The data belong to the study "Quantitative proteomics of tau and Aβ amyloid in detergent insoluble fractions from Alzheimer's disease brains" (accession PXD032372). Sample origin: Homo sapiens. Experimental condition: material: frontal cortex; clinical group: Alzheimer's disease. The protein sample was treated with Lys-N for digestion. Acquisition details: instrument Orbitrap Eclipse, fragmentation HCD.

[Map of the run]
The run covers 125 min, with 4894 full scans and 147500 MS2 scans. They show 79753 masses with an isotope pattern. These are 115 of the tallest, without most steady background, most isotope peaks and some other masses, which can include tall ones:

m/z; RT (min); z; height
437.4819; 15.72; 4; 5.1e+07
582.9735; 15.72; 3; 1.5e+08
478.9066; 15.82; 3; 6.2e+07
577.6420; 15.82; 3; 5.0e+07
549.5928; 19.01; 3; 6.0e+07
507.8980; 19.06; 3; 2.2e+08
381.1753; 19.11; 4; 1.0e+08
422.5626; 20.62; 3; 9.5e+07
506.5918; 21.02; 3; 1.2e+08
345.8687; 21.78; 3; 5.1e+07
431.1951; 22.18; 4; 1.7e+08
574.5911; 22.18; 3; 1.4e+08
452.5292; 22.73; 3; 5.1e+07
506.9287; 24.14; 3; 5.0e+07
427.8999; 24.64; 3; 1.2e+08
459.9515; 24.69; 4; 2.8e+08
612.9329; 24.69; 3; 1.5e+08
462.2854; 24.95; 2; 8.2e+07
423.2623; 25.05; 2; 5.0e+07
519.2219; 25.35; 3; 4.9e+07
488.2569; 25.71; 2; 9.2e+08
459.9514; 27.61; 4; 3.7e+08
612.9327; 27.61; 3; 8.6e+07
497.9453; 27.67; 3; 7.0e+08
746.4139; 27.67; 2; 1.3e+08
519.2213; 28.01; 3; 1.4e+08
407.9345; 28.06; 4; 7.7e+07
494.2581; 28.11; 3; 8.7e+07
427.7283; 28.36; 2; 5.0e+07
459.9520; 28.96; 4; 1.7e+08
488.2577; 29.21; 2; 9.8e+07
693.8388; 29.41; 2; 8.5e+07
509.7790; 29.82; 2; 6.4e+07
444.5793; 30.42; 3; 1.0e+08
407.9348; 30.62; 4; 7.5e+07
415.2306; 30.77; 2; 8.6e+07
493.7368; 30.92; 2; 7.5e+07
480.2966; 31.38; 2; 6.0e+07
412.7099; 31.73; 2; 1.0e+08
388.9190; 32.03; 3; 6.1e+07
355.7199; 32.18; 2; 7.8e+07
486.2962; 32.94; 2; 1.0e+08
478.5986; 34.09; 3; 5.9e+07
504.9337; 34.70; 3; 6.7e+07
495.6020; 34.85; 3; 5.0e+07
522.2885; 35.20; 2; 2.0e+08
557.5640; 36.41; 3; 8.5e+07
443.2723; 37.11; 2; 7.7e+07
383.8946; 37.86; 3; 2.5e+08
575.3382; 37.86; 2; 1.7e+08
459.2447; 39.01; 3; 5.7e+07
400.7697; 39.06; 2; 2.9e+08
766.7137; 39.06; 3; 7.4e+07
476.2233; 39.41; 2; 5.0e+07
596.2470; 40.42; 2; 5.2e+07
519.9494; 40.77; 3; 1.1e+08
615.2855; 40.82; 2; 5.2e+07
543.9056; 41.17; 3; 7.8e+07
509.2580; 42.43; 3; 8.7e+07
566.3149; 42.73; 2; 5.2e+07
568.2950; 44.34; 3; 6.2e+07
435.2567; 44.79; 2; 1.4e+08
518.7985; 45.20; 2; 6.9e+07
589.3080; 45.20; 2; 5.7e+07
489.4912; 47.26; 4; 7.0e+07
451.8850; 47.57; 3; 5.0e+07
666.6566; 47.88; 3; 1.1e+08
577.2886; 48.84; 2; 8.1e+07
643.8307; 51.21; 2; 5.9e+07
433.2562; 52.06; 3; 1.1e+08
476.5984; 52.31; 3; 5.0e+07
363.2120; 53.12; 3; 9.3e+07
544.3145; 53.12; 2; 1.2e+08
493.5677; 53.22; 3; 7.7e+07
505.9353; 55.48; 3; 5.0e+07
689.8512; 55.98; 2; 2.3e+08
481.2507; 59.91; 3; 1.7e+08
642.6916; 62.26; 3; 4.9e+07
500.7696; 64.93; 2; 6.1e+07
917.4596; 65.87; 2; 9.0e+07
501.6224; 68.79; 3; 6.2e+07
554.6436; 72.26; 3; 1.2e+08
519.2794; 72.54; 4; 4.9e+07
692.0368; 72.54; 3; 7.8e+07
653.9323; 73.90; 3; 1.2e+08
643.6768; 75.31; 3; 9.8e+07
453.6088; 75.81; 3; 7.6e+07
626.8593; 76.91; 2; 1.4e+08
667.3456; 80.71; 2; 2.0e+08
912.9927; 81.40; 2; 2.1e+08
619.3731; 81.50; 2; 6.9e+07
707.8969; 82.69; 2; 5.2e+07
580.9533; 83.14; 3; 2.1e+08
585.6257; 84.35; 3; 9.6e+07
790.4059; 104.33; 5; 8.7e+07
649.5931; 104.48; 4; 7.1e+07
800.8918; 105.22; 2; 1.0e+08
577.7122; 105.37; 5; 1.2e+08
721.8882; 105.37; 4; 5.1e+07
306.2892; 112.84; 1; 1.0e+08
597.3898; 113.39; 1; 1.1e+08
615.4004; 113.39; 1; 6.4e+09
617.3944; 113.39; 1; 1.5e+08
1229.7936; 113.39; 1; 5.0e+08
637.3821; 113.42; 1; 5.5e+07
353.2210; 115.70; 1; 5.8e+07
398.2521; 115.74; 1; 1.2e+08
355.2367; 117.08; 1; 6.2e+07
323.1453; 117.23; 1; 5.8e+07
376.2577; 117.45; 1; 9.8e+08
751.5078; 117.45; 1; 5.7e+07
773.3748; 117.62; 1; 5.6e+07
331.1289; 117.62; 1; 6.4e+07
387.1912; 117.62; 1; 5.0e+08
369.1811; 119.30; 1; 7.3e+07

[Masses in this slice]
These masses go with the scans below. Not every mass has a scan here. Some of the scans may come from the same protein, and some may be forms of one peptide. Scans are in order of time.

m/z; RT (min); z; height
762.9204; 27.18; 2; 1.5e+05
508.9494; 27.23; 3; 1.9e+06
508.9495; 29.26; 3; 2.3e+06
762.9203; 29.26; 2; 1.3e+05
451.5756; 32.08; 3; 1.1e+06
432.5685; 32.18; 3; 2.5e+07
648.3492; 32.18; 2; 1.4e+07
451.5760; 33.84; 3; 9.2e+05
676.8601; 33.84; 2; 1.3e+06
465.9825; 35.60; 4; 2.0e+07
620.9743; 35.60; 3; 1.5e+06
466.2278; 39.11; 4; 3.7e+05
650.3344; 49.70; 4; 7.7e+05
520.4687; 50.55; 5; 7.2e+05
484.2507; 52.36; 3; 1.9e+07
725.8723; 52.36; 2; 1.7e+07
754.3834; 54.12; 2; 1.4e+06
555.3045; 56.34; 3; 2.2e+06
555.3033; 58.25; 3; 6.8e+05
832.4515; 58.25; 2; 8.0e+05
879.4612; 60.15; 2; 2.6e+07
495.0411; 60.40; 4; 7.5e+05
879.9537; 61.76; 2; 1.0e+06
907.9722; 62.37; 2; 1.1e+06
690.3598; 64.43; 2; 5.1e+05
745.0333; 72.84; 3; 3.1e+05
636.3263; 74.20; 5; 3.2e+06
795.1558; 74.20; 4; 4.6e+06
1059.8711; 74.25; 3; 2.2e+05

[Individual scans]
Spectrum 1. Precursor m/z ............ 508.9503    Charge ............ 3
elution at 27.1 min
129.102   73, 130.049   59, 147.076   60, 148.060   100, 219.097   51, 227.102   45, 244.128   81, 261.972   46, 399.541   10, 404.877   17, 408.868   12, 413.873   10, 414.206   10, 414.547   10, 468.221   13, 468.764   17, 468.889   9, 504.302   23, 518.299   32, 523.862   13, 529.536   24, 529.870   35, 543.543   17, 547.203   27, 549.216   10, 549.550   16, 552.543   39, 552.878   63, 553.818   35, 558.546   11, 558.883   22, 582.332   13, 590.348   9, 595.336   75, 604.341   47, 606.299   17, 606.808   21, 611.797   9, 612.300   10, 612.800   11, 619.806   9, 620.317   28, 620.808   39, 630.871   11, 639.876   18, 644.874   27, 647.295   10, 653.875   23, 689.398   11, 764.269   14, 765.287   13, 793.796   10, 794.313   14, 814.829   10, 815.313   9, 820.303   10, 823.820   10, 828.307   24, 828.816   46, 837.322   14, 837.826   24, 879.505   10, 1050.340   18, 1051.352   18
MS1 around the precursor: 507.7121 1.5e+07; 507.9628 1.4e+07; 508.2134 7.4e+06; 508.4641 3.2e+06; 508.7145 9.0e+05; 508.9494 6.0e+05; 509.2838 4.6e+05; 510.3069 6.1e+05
Peak assignments:
mz,ion
148.060,y1
219.097,y2
879.505,b8
468.764,b9++
518.299,b10++
553.818,b11++
604.341,b12++
653.875,b13++
689.398,b14++
130.049,y1-H2O
595.336,b12-H2O++
644.874,b13-H2O++
Possible peptides:
#1 KTKEGVVHGVATVAE [near certain, 99%]

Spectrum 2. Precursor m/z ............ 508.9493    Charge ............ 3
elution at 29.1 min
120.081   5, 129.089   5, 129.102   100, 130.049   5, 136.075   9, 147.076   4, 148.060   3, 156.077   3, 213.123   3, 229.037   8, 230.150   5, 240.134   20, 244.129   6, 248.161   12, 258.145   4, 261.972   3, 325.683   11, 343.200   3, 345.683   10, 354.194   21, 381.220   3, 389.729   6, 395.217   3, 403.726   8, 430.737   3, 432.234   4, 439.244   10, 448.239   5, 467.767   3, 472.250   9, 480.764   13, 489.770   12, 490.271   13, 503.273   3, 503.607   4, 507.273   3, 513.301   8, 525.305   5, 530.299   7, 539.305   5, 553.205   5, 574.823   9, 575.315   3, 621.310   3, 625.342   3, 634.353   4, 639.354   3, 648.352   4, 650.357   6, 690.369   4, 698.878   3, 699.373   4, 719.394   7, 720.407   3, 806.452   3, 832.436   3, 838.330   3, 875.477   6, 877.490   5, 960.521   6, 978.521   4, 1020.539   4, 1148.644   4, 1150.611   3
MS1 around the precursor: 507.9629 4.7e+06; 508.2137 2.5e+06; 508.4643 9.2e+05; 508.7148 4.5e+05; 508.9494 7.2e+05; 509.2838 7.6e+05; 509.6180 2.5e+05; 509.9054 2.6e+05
Peak assignments:
mz,ion
248.161,y2
448.239,y4
648.352,y6
719.394,y7
875.477,y9
634.353,y13++
698.878,y14++
258.145,b2
513.301,b5
650.357,b6
325.683,b6++
354.194,b7++
806.452,b8
403.726,b8++
877.490,b9
439.244,b9++
978.521,b10
489.770,b10++
539.305,b11++
1148.644,b12
574.823,b12++
639.354,b13++
625.342,y13-H2O++
240.134,b2-H2O
690.369,b7-NH3
345.683,b7-NH3++
395.217,b8-NH3++
430.737,b9-NH3++
960.521,b10-H2O
480.764,b10-H2O++
530.299,b11-H2O++
230.150,a2
503.273,p-NH3+++
490.271,b10++ M+1
503.607,p-NH3+++ M+1
Possible peptides:
#1 KEGVVHGVATVAEKT [near certain, 99%]

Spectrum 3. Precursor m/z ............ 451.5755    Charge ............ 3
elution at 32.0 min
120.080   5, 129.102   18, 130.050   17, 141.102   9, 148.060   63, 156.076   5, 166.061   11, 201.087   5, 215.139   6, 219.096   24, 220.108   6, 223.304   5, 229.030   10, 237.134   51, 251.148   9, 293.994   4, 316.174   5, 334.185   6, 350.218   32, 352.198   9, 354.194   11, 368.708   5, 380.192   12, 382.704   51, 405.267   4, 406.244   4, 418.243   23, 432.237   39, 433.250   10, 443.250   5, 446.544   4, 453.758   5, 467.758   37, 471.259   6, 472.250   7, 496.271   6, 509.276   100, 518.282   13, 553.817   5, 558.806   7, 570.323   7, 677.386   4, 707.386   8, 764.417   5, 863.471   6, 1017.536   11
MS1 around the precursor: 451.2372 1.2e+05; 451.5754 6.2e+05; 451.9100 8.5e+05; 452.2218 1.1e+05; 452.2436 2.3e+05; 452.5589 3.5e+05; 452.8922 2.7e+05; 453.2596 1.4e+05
Compared with scan 1, this peptide measures about 172.12 Da lighter. The peaks in common include scan 1's y1 and y2. Moved by the same mass, divided by the ion's charge: scan 1's b8 to 707.386 (b6 here), b9++ to 382.704 (b7++ here), b10++ to 432.237 (b8++ here), b11++ to 467.758 (b9++ here), b12++ to 518.282 (b10++ here).
Peak assignments:
mz,ion
148.060,y1
219.096,y2
471.259,b4
570.323,b5
707.386,b6
354.194,b6++
382.704,b7++
863.471,b8
432.237,b8++
467.758,b9++
518.282,b10++
130.050,y1-H2O
201.087,y2-H2O
1017.536,b10-H2O
509.276,b10-H2O++
558.806,b11-H2O++
237.134,int(VH)
Possible peptides:
#1 KE[Carbamidomethyl]GVVHGVATVAE [toss-up, 60%]
#2 KEGVVH[Carbamidomethyl]GVATVAE [long shot, 5%]
#3 anything else [long shot, 35%]
Too few site-determining ions to place the modification firmly.

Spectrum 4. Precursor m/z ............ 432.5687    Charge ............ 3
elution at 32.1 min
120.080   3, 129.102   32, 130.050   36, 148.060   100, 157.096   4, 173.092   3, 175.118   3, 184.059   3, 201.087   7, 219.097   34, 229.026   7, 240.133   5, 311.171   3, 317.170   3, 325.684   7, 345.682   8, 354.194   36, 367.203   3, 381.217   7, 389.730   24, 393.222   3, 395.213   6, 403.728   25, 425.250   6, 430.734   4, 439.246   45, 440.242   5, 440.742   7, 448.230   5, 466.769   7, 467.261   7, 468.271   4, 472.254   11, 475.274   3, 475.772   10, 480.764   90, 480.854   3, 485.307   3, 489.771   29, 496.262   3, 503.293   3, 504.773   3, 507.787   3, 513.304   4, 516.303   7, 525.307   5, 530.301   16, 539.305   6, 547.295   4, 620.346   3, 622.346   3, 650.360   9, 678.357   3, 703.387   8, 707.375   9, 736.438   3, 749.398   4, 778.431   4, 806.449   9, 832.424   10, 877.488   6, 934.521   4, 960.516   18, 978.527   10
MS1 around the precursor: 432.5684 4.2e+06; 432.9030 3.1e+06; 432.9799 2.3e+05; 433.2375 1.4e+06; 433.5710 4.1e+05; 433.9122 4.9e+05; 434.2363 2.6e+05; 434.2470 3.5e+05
Compared with scan 2, the neutral mass is about 229.14 Da lighter. The peaks in common include that scan's b7++, b8, b8++, b9, b9++, b10, b10++ and b11++. Shifted by that mass: that scan's y4 to 219.097 (y2 here).
Peak assignments:
mz,ion
148.060,y1
219.097,y2
513.304,b5
650.360,b6
325.684,b6++
707.375,b7
354.194,b7++
806.449,b8
403.728,b8++
877.488,b9
439.246,b9++
978.527,b10
489.771,b10++
539.305,b11++
130.050,y1-H2O
201.087,y2-H2O
240.133,b2-H2O
317.170,b6-NH3++
345.682,b7-NH3++
395.213,b8-NH3++
430.734,b9-NH3++
960.516,b10-H2O
480.764,b10-H2O++
530.301,b11-H2O++
485.307,a5
129.102,int(GV-CO)
157.096,int(GV)
173.092,int(AT)
393.222,int(GVVH)
Possible peptides:
#1 KEGVVHGVATVAE [near certain, 99%]

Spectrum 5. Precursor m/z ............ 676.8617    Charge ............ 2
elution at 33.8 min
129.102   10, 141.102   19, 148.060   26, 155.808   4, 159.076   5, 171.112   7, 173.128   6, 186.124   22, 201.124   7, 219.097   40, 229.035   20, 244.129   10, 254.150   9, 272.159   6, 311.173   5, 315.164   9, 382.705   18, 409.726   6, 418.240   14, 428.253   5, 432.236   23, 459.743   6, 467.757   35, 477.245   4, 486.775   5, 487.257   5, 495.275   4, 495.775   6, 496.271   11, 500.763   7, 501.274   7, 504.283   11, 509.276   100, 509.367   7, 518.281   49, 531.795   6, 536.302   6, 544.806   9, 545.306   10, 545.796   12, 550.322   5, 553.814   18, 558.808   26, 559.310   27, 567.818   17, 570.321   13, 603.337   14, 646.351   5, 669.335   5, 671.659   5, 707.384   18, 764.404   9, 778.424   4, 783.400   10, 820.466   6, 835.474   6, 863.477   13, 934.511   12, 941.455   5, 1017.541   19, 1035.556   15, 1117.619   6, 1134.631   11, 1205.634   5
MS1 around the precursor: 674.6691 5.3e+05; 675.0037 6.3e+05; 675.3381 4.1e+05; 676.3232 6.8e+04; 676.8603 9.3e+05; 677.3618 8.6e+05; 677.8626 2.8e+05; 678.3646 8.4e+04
Peak assignments:
mz,ion
148.060,y1
219.097,y2
646.351,y7
783.400,y8
315.164,b2
570.321,b5
707.384,b6
764.404,b7
382.705,b7++
863.477,b8
432.236,b8++
934.511,b9
467.757,b9++
1035.556,b10
518.281,b10++
1134.631,b11
567.818,b11++
603.337,b12++
1017.541,b10-H2O
509.276,b10-H2O++
558.808,b11-H2O++
559.310,b11-NH3++
835.474,a8
171.112,int(VA)
173.128,int(TV-CO)
201.124,int(TV)
254.150,int(VAT-H2O)
272.159,int(VAT)
Possible peptides:
#1 K[Carbamidomethyl]EGVVHGVATVAE [toss-up, 50%]
#2 KE[Carbamidomethyl]GVVHGVATVAE [long shot, 20%]
#3 [Carbamidomethyl]-KEGVVHGVATVAE [long shot, 20%]
#4 anything else [long shot, 10%]
Too few site-determining ions to place the modification firmly.

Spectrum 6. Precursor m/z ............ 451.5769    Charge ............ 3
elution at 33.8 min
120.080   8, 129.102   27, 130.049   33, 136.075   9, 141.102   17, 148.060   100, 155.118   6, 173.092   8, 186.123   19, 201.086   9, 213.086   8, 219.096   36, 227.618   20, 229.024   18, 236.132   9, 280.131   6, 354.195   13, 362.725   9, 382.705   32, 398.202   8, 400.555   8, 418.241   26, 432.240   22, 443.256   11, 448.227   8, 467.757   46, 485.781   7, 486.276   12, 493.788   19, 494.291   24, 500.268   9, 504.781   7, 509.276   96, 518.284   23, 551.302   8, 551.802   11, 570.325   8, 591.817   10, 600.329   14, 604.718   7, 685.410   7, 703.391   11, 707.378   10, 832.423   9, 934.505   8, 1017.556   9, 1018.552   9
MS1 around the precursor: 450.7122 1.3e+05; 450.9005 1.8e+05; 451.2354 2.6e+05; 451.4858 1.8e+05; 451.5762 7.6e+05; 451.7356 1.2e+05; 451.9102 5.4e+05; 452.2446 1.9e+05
Peak assignments:
mz,ion
148.060,y1
219.096,y2
236.132,b4++
570.325,b5
707.378,b6
354.195,b6++
382.705,b7++
432.240,b8++
934.505,b9
467.757,b9++
518.284,b10++
130.049,y1-H2O
201.086,y2-H2O
227.618,b4-NH3++
1017.556,b10-H2O
509.276,b10-H2O++
173.092,int(AT)
1018.552,b10-H2O M+1
Possible peptides:
#1 K[Carbamidomethyl]EGVVHGVATVAE [long shot, 35%]
#2 [Carbamidomethyl]-KEGVVHGVATVAE [long shot, 25%]
#3 KE[Carbamidomethyl]GVVHGVATVAE [long shot, 20%]
#4 anything else [long shot, 20%]
Too few site-determining ions to place the modification firmly.

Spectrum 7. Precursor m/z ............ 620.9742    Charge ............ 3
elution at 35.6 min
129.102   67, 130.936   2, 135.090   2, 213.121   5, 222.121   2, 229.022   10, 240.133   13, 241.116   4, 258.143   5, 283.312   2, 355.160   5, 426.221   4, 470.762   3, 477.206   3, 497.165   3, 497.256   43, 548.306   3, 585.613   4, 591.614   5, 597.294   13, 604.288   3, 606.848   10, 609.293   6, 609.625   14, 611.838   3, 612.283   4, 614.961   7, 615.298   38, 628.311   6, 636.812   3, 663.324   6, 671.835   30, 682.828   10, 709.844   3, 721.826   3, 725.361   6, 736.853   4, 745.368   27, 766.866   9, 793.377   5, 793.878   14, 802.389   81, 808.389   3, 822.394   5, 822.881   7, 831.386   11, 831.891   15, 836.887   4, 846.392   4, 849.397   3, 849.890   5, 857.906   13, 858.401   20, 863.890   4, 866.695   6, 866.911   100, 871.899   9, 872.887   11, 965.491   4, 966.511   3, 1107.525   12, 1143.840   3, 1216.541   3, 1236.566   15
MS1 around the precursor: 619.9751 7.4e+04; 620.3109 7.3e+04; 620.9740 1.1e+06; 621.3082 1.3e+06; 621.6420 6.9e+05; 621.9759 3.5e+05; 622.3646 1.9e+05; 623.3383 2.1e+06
Peak assignments:
mz,ion
497.256,y4
612.283,y5
725.361,y6
548.306,y9++
628.311,y10++
671.835,y11++
745.368,y12++
802.389,y13++
866.911,y14++
258.143,b2
682.828,b11++
808.389,b13++
965.491,y8-NH3
663.324,y11-NH3++
736.853,y12-NH3++
793.377,y13-H2O++
793.878,y13-NH3++
857.906,y14-H2O++
858.401,y14-NH3++
240.133,b2-H2O
241.116,b2-NH3
355.160,b3-NH3
614.961,p-H2O+++
615.298,p-NH3+++
Possible peptides:
#1 KENFSC[Carbamidomethyl]LTRLDHNRA [near certain, 99%]

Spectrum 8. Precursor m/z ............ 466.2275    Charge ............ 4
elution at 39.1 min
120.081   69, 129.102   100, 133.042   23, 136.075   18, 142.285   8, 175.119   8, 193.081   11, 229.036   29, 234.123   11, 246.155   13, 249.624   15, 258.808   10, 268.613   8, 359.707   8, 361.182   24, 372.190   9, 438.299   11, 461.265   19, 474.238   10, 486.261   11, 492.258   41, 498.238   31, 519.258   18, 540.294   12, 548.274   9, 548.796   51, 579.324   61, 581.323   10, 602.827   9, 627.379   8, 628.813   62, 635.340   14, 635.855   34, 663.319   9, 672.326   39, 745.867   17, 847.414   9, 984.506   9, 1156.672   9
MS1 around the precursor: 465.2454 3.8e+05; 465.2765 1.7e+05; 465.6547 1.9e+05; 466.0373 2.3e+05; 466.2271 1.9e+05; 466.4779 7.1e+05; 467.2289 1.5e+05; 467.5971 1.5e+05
Against scan 7, this peptide measures about 0.98 Da heavier. Shifted by that mass, divided by the ion's charge: that scan's y4 to 498.238, y9++ to 548.796, y10++ to 628.813, y11++ to 672.326, y12++ to 745.867.
Peak assignments:
mz,ion
246.155,y2
361.182,y3
498.238,y4
249.624,y4++
492.258,y8++
548.796,y9++
628.813,y10++
672.326,y11++
745.867,y12++
372.190,b3
519.258,b4
663.319,y11-H2O++
120.081,immonium F
133.042,immonium C(cam)
Possible peptides:
#1 KENFSC[Carbamidomethyl]LTRLDHN[Deamidated]RA [near certain, 99%]

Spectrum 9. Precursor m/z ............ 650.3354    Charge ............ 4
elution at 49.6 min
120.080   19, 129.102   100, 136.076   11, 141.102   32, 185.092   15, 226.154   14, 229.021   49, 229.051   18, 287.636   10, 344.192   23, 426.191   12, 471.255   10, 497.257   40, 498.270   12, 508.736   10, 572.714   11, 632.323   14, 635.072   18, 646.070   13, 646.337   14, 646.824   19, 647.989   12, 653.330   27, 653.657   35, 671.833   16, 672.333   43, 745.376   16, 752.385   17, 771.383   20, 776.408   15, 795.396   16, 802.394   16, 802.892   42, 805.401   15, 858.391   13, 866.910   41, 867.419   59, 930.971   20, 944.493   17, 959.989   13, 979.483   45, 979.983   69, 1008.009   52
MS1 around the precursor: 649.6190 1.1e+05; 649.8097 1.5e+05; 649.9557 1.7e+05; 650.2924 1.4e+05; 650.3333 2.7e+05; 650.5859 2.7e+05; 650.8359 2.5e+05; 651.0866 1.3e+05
Peak assignments:
mz,ion
497.257,y4
671.833,y11++
745.376,y12++
802.394,y13++
866.910,y14++
1008.009,y16++
672.333,y16+++
771.383,y19+++
471.255,b5
498.270,b9++
858.391,y14-NH3++
646.070,p-NH3++++
120.080,immonium F
Possible peptides:
#1 KSAPSIPK[Carbamidomethyl]ENFSC[Carbamidomethyl]LTRLDHNRA [long shot, 15%]
#2 K[Carbamidomethyl]SAPSIPKENFSC[Carbamidomethyl]LTRLDHNRA [long shot, 5%]
#3 [Carbamidomethyl]-KSAPSIPKENFSC[Carbamidomethyl]LTRLDHNRA [long shot, 5%]
#4 anything else [likely, 75%]
Too few site-determining ions to place the modification firmly.

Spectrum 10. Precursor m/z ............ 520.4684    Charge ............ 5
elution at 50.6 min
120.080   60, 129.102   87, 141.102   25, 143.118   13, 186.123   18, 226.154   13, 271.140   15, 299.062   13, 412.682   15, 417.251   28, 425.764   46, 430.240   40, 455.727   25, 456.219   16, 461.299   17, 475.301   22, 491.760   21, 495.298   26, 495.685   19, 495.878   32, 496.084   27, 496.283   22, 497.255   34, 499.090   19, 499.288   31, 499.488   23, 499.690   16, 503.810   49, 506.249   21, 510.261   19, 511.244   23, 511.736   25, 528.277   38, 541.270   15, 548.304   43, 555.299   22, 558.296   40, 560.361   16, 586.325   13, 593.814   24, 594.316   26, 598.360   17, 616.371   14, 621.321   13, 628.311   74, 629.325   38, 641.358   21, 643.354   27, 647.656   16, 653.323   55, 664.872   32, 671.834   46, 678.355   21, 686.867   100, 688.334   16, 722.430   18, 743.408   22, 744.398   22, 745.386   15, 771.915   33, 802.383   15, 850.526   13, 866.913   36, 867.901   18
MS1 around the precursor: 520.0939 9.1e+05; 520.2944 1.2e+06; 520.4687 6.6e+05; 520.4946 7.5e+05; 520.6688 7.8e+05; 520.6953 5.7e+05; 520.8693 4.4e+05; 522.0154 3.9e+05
Compared with scan 7, the neutral mass is about 737.40 Da heavier. Recurring here: scan 7's y4, y9++, y10++, y11++, y13++ and y14++.
Peak assignments:
mz,ion
497.255,y4
491.760,y8++
548.304,y9++
628.311,y10++
671.834,y11++
802.383,y13++
866.913,y14++
653.323,y16+++
186.123,b1
528.277,b5
641.358,b6
555.299,b10++
510.261,b5-H2O
511.244,b5-NH3
120.080,immonium F
Possible peptides:
#1 [Carbamidomethyl]-KSAPSIPKENFSC[Carbamidomethyl]LTRLDHNRA [toss-up, 50%]
#2 K[Carbamidomethyl]SAPSIPKENFSC[Carbamidomethyl]LTRLDHNRA [long shot, 20%]
#3 anything else [long shot, 30%]
Too few site-determining ions to place the modification firmly.

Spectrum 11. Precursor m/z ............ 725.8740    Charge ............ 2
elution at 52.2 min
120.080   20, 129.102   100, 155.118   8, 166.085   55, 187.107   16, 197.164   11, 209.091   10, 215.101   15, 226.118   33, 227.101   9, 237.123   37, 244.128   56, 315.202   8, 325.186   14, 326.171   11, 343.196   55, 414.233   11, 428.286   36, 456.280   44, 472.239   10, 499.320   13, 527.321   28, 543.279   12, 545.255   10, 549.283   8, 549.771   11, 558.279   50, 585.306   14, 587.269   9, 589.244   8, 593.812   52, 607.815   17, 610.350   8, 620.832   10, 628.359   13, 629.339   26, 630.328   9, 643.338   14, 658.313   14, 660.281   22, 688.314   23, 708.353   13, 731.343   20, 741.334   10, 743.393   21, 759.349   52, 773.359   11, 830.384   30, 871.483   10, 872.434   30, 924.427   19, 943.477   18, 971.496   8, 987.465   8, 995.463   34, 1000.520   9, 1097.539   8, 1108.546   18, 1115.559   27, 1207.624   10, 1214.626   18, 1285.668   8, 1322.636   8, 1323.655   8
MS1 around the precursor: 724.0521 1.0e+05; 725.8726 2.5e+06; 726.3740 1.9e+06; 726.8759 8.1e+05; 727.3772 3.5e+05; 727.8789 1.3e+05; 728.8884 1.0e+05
Peak assignments:
mz,ion
166.085,y1
237.123,y2
708.353,y6
924.427,y8
995.463,y9
1108.546,y10
1207.624,y11
1322.636,y12
244.128,b2
343.196,b3
456.280,b4
527.321,b5
628.359,b6
743.393,b7
871.483,b8
1000.520,b9
1115.559,b10
558.279,b10++
1214.626,b11
607.815,b11++
1285.668,b12
643.338,b12++
226.118,b2-H2O
227.101,b2-NH3
325.186,b3-H2O
326.171,b3-NH3
610.350,b6-H2O
1097.539,b10-H2O
549.283,b10-H2O++
549.771,b10-NH3++
315.202,a3
428.286,a4
499.320,a5
187.107,int(DV-CO)
215.101,int(DV)
472.239,int(KEDV)
120.080,immonium F
Possible peptides:
#1 KDVIATDKEDVAF [near certain, 99%]

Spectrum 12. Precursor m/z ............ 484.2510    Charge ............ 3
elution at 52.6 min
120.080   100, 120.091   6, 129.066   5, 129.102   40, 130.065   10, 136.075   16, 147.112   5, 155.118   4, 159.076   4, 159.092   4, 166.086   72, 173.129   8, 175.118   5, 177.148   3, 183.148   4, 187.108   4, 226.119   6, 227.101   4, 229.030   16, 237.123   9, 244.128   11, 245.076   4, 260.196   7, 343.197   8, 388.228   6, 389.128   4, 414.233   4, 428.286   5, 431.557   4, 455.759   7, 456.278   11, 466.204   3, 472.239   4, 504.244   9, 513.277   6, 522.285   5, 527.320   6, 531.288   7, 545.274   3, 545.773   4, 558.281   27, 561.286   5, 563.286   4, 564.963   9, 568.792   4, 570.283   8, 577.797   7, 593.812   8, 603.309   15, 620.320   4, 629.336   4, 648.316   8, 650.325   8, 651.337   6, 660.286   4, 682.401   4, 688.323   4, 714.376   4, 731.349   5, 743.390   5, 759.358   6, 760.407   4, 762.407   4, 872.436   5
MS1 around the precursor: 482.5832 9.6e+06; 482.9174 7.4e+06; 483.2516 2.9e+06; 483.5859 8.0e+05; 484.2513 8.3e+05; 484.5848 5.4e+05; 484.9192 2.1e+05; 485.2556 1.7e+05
Same neutral mass as scan 11, at another charge and at about the same time. Shared peaks include that scan's b2, b3, b4, b5, b7, b10++, y1 and y2.
Peak assignments:
mz,ion
166.086,y1
237.123,y2
244.128,b2
343.197,b3
456.278,b4
527.320,b5
743.390,b7
558.281,b10++
545.773,y10-H2O++
226.119,b2-H2O
227.101,b2-NH3
428.286,a4
245.076,int(ED)
472.239,int(KEDV)
120.080,immonium F
Possible peptides:
#1 KDVIATDKEDVAF [near certain, 99%]

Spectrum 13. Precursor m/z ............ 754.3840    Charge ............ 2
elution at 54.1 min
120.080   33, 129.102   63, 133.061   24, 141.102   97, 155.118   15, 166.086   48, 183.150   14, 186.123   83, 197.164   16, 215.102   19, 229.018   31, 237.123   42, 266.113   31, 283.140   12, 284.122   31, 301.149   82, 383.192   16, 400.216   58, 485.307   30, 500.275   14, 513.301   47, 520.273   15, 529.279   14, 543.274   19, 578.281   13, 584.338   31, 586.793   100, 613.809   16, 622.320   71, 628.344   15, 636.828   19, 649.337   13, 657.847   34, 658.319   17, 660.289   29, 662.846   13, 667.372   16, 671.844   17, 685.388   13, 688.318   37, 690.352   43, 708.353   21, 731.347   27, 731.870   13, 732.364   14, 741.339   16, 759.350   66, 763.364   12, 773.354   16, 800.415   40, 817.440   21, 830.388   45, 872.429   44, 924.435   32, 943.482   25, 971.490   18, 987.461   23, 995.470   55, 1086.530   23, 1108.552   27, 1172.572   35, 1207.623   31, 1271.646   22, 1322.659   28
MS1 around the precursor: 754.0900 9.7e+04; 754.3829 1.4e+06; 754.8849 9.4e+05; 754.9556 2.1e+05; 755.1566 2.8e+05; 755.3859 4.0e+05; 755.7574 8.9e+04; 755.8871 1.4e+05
Relative to scan 11, the neutral mass is about 57.02 Da heavier. Recurring here: that scan's y1, y2, y6, y8, y9, y10, y11 and y12. Moved by the same mass: scan 11's b2 to 301.149, b3 to 400.216, b4 to 513.301, b5 to 584.338, b6 to 685.388.
Peak assignments:
mz,ion
166.086,y1
237.123,y2
708.353,y6
924.435,y8
995.470,y9
1108.552,y10
1207.623,y11
1322.659,y12
186.123,b1
301.149,b2
400.216,b3
513.301,b4
584.338,b5
685.388,b6
800.415,b7
529.279,b9++
1172.572,b10
586.793,b10++
1271.646,b11
671.844,b12++
690.352,y6-H2O
283.140,b2-H2O
284.122,b2-NH3
383.192,b3-NH3
667.372,b6-H2O
520.273,b9-H2O++
578.281,b10-NH3++
662.846,b12-H2O++
485.307,a4
215.102,int(DV)
120.080,immonium F
Possible peptides:
#1 [Carbamidomethyl]-KDVIATDKEDVAF [likely, 80%]
#2 K[Carbamidomethyl]DVIATDKEDVAF [long shot, 5%]
#3 anything else [long shot, 15%]
Too few site-determining ions to place the modification firmly.

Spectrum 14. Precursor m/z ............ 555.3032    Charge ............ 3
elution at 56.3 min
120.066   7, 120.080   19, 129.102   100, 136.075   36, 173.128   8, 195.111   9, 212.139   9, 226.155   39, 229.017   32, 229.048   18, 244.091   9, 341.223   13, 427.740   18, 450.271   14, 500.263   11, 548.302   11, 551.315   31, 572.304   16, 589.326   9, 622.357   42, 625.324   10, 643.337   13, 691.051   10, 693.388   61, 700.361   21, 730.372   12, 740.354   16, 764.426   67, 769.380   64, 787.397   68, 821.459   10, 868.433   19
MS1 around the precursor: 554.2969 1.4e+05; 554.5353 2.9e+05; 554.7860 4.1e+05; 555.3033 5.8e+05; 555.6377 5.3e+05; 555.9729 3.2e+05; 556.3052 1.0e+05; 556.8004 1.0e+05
Peak assignments:
mz,ion
450.271,y4
551.315,y5
622.357,y6
693.388,y7
764.426,y8
572.304,b5
643.337,b6
700.361,b7
787.397,b8
129.102,y1-H2O
212.139,b2-H2O
625.324,b6-H2O
769.380,b8-H2O
548.302,b12-H2O++
244.091,int(E[Carbamidomethyl]G)
120.080,immonium F
Possible peptides:
#1 KTVE[Carbamidomethyl]GAGSIAAATGFVK [toss-up, 50%]
#2 [Carbamidomethyl]-KTVEGAGSIAAATGFVK [long shot, 15%]
#3 anything else [long shot, 35%]
Too few site-determining ions to place the modification firmly.

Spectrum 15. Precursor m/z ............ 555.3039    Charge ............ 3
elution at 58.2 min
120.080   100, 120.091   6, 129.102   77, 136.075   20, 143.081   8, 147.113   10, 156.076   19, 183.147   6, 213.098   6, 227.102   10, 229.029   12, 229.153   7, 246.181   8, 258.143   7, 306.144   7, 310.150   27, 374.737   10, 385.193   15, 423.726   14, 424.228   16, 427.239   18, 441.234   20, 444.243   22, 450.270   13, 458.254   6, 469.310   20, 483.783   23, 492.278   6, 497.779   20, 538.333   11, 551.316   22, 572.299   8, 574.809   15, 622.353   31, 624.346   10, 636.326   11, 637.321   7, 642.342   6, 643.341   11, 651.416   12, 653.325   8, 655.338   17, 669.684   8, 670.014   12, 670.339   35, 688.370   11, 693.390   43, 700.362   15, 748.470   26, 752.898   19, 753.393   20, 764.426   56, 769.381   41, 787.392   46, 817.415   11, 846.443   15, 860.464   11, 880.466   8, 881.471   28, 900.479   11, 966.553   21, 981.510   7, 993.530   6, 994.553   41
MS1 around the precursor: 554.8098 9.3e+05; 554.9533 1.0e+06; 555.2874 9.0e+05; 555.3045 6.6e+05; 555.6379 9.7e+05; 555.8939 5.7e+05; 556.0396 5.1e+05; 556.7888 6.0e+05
Peak assignments:
mz,ion
147.113,y1
246.181,y2
450.270,y4
551.316,y5
622.353,y6
693.390,y7
764.426,y8
258.143,b4++
572.299,b5
643.341,b6
700.362,b7
787.392,b8
900.479,b9
636.326,b14++
129.102,y1-H2O
229.153,y2-NH3
769.381,b8-H2O
385.193,b8-H2O++
306.144,int(TGF)
120.080,immonium F
Possible peptides:
#1 KTVE[Carbamidomethyl]GAGSIAAATGFVK [toss-up, 45%]
#2 K[Carbamidomethyl]TVEGAGSIAAATGFVK [long shot, 10%]
#3 [Carbamidomethyl]-KTVEGAGSIAAATGFVK [long shot, 10%]
#4 anything else [long shot, 35%]
Too few site-determining ions to place the modification firmly.

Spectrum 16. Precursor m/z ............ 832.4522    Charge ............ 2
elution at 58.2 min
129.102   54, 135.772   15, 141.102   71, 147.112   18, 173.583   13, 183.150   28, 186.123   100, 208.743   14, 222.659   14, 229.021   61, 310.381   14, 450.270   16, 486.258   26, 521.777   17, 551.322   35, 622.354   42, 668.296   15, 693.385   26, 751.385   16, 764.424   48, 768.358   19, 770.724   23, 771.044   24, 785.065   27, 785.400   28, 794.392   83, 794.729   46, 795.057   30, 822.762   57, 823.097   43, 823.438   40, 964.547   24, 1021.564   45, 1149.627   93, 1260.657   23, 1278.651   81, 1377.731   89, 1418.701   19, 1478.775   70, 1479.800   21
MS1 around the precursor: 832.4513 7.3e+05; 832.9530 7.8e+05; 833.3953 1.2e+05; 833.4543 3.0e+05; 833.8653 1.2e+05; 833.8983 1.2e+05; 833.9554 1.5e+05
Peak assignments:
mz,ion
147.112,y1
450.270,y4
551.322,y5
622.354,y6
693.385,y7
764.424,y8
964.547,y10
1021.564,y11
1149.627,y13
1278.651,y14
1377.731,y15
1478.775,y16
486.258,b10++
521.777,b11++
129.102,y1-H2O
1260.657,y14-H2O
823.438,p-H2O++
Possible peptides:
#1 K[Carbamidomethyl]TVEGAGSIAAATGFVK [toss-up, 50%]
#2 [Carbamidomethyl]-KTVEGAGSIAAATGFVK [long shot, 35%]
Too few site-determining ions to place the modification firmly.

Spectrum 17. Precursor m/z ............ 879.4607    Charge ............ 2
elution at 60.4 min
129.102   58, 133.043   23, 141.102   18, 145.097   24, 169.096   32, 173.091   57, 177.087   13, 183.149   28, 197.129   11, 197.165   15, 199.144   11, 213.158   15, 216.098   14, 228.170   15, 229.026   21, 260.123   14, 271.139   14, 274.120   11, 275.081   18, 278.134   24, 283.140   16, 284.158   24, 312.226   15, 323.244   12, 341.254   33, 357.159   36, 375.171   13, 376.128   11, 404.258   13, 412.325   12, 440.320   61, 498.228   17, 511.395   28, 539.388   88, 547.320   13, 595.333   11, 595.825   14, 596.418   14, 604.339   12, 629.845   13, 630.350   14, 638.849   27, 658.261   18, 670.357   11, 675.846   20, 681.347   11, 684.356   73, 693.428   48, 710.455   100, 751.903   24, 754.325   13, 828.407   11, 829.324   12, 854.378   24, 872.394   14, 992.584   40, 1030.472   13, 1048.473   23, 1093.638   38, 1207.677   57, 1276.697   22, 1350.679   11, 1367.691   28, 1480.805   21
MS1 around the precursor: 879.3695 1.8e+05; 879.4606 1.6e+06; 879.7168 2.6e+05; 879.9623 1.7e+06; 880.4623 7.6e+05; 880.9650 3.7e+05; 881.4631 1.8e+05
Peak assignments:
mz,ion
177.087,y2
278.134,y3
1048.473,y10
228.170,b2
341.254,b3
440.320,b4
539.388,b5
596.418,b6
710.455,b7
404.258,b8++
992.584,b10
1093.638,b11
547.320,b11++
1207.677,b12
604.339,b12++
1367.691,b13
684.356,b13++
1480.805,b14
260.123,y3-H2O
1030.472,y10-H2O
323.244,b3-H2O
693.428,b7-NH3
595.333,b12-H2O++
595.825,b12-NH3++
1350.679,b13-NH3
675.846,b13-NH3++
412.325,a4
511.395,a5
141.102,int(PA-CO)
145.097,int(TA-CO)
169.096,int(PA)
173.091,int(TA)
199.144,int(VV)
213.158,int(VI)
216.098,int(NT)
271.139,int(VGN)
274.120,int(C[Carbamidomethyl]L)
275.081,int(NC[Carbamidomethyl])
283.140,int(NPA)
312.226,int(VIV)
357.159,int(C[Carbamidomethyl]LT-H2O)
375.171,int(C[Carbamidomethyl]LT)
376.128,int(TNC[Carbamidomethyl])
498.228,int(PANTN)
658.261,int(PANTNC[Carbamidomethyl])
133.043,immonium C(cam)
Possible peptides:
#1 KVIVVGNPANTNC[Carbamidomethyl]LTAS [near certain, 99%]

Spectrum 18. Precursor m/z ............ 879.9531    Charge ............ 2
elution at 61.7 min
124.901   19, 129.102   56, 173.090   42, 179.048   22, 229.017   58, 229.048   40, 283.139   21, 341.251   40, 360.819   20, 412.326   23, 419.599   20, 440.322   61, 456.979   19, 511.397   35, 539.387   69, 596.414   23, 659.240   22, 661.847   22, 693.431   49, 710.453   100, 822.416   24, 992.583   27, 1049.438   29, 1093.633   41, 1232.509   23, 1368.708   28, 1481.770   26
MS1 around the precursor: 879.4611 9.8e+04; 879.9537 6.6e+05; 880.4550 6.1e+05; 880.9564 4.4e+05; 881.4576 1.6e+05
Compared with scan 17, this peptide measures about 0.98 Da heavier. The peaks in common include that scan's b3, b4, b5, b6, b7, b10 and b11. Moved by the same mass: scan 17's b14 to 1481.770, y10 to 1049.438.
Peak assignments:
mz,ion
1049.438,y10
341.251,b3
440.322,b4
539.387,b5
596.414,b6
710.453,b7
992.583,b10
1093.633,b11
1368.708,b13
1481.770,b14
693.431,b7-NH3
412.326,a4
511.397,a5
173.090,int(TA)
283.139,int(NPA)
659.240,int(PANTN[Deamidated]C[Carbamidomethyl])
Possible peptides:
#1 KVIVVGNPANTN[Deamidated]C[Carbamidomethyl]LTAS [very likely, 95%]

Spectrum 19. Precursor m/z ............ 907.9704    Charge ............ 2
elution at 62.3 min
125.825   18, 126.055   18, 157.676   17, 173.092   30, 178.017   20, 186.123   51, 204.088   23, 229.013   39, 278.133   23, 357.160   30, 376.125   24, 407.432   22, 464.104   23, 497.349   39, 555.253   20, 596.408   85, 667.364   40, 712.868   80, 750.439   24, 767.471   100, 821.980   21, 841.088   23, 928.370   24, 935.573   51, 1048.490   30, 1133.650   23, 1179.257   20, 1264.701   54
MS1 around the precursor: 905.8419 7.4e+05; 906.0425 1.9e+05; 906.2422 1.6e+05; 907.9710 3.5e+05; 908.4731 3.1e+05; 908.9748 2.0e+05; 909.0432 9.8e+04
Relative to scan 17, the neutral mass is about 57.02 Da heavier. Shared peaks include that scan's y3 and y10. Moved by the same mass, divided by the ion's charge: that scan's b4 to 497.349, b5 to 596.408, b7 to 767.471, b12 to 1264.701, b13++ to 712.868.
Peak assignments:
mz,ion
278.133,y3
1048.490,y10
186.123,b1
497.349,b4
596.408,b5
767.471,b7
935.573,b9
1264.701,b12
712.868,b13++
750.439,b7-NH3
1133.650,b11-NH3
173.092,int(TA)
376.125,int(TNC[Carbamidomethyl])
Possible peptides:
#1 [Carbamidomethyl]-KVIVVGNPANTNC[Carbamidomethyl]LTAS [likely, 70%]
#2 K[Carbamidomethyl]VIVVGNPANTNC[Carbamidomethyl]LTAS [long shot, 20%]
Too few site-determining ions to place the modification firmly.

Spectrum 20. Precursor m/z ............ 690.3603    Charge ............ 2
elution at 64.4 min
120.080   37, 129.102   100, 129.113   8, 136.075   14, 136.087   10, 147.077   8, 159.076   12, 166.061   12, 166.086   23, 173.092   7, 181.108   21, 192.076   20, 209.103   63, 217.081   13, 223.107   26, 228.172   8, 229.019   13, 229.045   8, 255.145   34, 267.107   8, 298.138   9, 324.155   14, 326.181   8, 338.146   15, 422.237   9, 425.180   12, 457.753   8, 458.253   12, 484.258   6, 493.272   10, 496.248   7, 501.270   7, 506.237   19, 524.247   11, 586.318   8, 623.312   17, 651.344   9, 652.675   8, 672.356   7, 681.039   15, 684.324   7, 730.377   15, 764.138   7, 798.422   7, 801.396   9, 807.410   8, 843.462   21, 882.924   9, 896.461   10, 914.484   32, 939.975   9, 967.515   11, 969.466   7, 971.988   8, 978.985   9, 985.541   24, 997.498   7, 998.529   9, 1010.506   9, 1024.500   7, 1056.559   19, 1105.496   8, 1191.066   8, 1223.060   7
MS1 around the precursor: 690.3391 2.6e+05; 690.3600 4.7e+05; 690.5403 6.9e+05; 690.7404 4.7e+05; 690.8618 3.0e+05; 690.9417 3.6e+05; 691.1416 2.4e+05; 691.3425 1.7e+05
Peak assignments:
mz,ion
166.086,y1
223.107,y2
324.155,y3
458.253,b4
586.318,b6
730.377,b8
843.462,b9
422.237,b9++
914.484,b10
457.753,b10++
985.541,b11
493.272,b11++
1056.559,b12
967.515,b11-H2O
484.258,b11-H2O++
120.080,immonium F
Possible peptides:
#1 KTVEGAGSIAAATGF [near certain, 99%]

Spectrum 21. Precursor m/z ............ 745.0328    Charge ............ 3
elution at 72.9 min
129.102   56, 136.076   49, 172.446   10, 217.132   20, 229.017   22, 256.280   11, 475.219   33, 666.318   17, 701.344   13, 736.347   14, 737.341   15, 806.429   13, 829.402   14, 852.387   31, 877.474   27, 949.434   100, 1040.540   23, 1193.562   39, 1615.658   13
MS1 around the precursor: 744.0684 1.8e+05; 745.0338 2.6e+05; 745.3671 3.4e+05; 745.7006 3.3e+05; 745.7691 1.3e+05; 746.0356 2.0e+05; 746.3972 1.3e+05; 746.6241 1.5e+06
Peak assignments:
mz,ion
666.318,y5
852.387,y7
949.434,y8
475.219,y8++
1193.562,y10
877.474,b8
1040.540,b9
136.076,immonium Y
Possible peptides:
#1 KAVTVYTNYPFPGETFNRE [very likely, 90%]

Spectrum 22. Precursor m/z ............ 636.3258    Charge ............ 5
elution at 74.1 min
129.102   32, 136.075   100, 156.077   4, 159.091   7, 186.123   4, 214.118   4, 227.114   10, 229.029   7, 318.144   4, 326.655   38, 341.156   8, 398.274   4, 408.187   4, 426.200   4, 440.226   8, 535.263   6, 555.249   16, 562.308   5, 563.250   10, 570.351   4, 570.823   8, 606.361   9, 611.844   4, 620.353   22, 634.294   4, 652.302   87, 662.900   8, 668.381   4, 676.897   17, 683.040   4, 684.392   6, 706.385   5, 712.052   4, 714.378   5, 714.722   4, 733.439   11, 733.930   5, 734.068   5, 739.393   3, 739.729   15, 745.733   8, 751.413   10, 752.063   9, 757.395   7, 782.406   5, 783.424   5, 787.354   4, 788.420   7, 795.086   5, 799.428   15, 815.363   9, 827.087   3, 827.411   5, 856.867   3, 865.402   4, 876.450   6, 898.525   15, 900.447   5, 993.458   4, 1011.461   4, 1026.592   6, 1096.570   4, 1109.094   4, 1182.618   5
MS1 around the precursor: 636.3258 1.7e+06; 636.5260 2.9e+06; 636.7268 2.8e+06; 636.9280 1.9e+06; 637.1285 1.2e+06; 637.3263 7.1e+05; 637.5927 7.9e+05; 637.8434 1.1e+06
Peak assignments:
mz,ion
227.114,y2
341.156,y3
440.226,y4
555.249,y5
652.302,y6
326.655,y6++
815.363,y7
408.187,y7++
856.867,y15++
398.274,b4
570.351,b6
684.392,b7
799.428,b8
1026.592,b10
570.823,b11++
620.353,b12++
676.897,b13++
733.439,b14++
683.040,b19+++
712.052,b20+++
745.733,b21+++
788.420,b22+++
634.294,y6-H2O
318.144,y6-NH3++
782.406,b8-NH3
562.308,b11-NH3++
611.844,b12-NH3++
668.381,b13-NH3++
1109.094,b21-H2O++
186.123,int(NV-CO)
214.118,int(NV)
426.200,int(PDVN)
136.075,immonium Y
159.091,immonium W
Possible peptides:
#1 KLGVTANDVKNVIIWGNHSSTQYPDVNHA [near certain, 99%]

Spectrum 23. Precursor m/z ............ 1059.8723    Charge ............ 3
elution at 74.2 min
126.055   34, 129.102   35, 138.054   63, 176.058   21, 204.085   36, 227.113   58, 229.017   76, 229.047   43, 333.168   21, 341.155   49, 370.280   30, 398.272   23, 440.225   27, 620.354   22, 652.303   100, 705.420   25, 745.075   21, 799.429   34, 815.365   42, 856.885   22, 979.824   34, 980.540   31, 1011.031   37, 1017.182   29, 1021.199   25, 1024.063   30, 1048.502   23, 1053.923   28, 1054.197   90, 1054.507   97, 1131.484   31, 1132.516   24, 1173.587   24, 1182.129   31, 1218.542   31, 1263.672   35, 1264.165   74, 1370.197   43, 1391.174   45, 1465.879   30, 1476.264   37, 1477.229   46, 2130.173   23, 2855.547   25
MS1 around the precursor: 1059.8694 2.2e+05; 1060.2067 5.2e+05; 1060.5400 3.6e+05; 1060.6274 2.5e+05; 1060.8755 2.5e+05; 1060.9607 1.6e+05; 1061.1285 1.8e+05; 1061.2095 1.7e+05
The same neutral mass as scan 22, at another charge and at about the same time. Shared peaks include scan 22's b8, b12++, y2, y3, y4, y6, y7 and y15++.
Peak assignments:
mz,ion
227.113,y2
341.155,y3
440.225,y4
652.303,y6
815.365,y7
1131.484,y10
1218.542,y11
856.885,y15++
398.272,b4
799.429,b8
620.354,b12++
1465.879,b14
980.540,b18++
1024.063,b19++
1182.129,b22++
1263.672,b23++
1476.264,b27++
370.280,a4
1054.197,p-NH3+++
1264.165,b23++ M+1
Possible peptides:
#1 KLGVTANDVKNVIIWGNHSSTQYPDVNHA [very likely, 90%]

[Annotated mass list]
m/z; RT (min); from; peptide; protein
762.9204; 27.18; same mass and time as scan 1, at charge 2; KTKEGVVHGVATVAE; SNCA
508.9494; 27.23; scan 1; KTKEGVVHGVATVAE; SNCA
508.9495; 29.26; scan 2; KEGVVHGVATVAEKT; SNCA
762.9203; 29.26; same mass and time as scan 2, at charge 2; KEGVVHGVATVAEKT; SNCA
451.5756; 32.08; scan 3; KE[Carbamidomethyl]GVVHGVATVAE (uncertain); SNCA, if the peptide is right
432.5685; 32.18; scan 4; KEGVVHGVATVAE; SNCA
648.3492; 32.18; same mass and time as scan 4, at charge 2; KEGVVHGVATVAE; SNCA
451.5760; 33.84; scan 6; K[Carbamidomethyl]EGVVHGVATVAE (only a guess); SNCA, if the peptide is right
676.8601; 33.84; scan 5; K[Carbamidomethyl]EGVVHGVATVAE (site uncertain); SNCA
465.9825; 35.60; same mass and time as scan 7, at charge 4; KENFSC[Carbamidomethyl]LTRLDHNRA; MDH1
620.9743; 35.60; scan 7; KENFSC[Carbamidomethyl]LTRLDHNRA; MDH1
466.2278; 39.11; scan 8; KENFSC[Carbamidomethyl]LTRLDHN[Deamidated]RA; MDH1
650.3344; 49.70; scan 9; KSAPSIPK[Carbamidomethyl]ENFSC[Carbamidomethyl]LTRLDHNRA (only a guess); MDH1, if the peptide is right
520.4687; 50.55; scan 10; [Carbamidomethyl]-KSAPSIPKENFSC[Carbamidomethyl]LTRLDHNRA (uncertain); MDH1, if the peptide is right
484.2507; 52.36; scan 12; KDVIATDKEDVAF; MDH1
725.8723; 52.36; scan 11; KDVIATDKEDVAF; MDH1
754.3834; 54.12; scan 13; [Carbamidomethyl]-KDVIATDKEDVAF (site uncertain); MDH1
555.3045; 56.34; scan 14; KTVE[Carbamidomethyl]GAGSIAAATGFVK (uncertain); SNCA, if the peptide is right
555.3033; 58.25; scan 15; KTVE[Carbamidomethyl]GAGSIAAATGFVK (only a guess); SNCA, if the peptide is right
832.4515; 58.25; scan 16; K[Carbamidomethyl]TVEGAGSIAAATGFVK (site uncertain); SNCA
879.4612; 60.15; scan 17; KVIVVGNPANTNC[Carbamidomethyl]LTAS; MDH1
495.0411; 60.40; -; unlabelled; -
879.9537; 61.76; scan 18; KVIVVGNPANTN[Deamidated]C[Carbamidomethyl]LTAS; MDH1
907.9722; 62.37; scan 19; [Carbamidomethyl]-KVIVVGNPANTNC[Carbamidomethyl]LTAS (site uncertain); MDH1
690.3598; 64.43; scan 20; KTVEGAGSIAAATGF; SNCA
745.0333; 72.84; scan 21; KAVTVYTNYPFPGETFNRE; AGL
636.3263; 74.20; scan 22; KLGVTANDVKNVIIWGNHSSTQYPDVNHA; MDH1
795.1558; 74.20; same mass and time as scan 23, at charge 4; KLGVTANDVKNVIIWGNHSSTQYPDVNHA; MDH1
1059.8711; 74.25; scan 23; KLGVTANDVKNVIIWGNHSSTQYPDVNHA; MDH1

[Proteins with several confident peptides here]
- Scans 1, 2, 4, 5, 16 and 20: 5 peptides of Alpha-synuclein (SNCA, P37840). These scans cover residues 43-59 and 80-96 of its 140 residues. Scans 3, 6, 14 and 15 may belong here too.
- Scans 7, 8, 11, 12, 13, 17, 18, 19, 22 and 23: 4 peptides of Malate dehydrogenase, cytoplasmic (MDH1, P40925). These scans cover residues 66-78, 125-141, 149-163 and 170-198 of its 334 residues. Scans 9 and 10 may belong here too.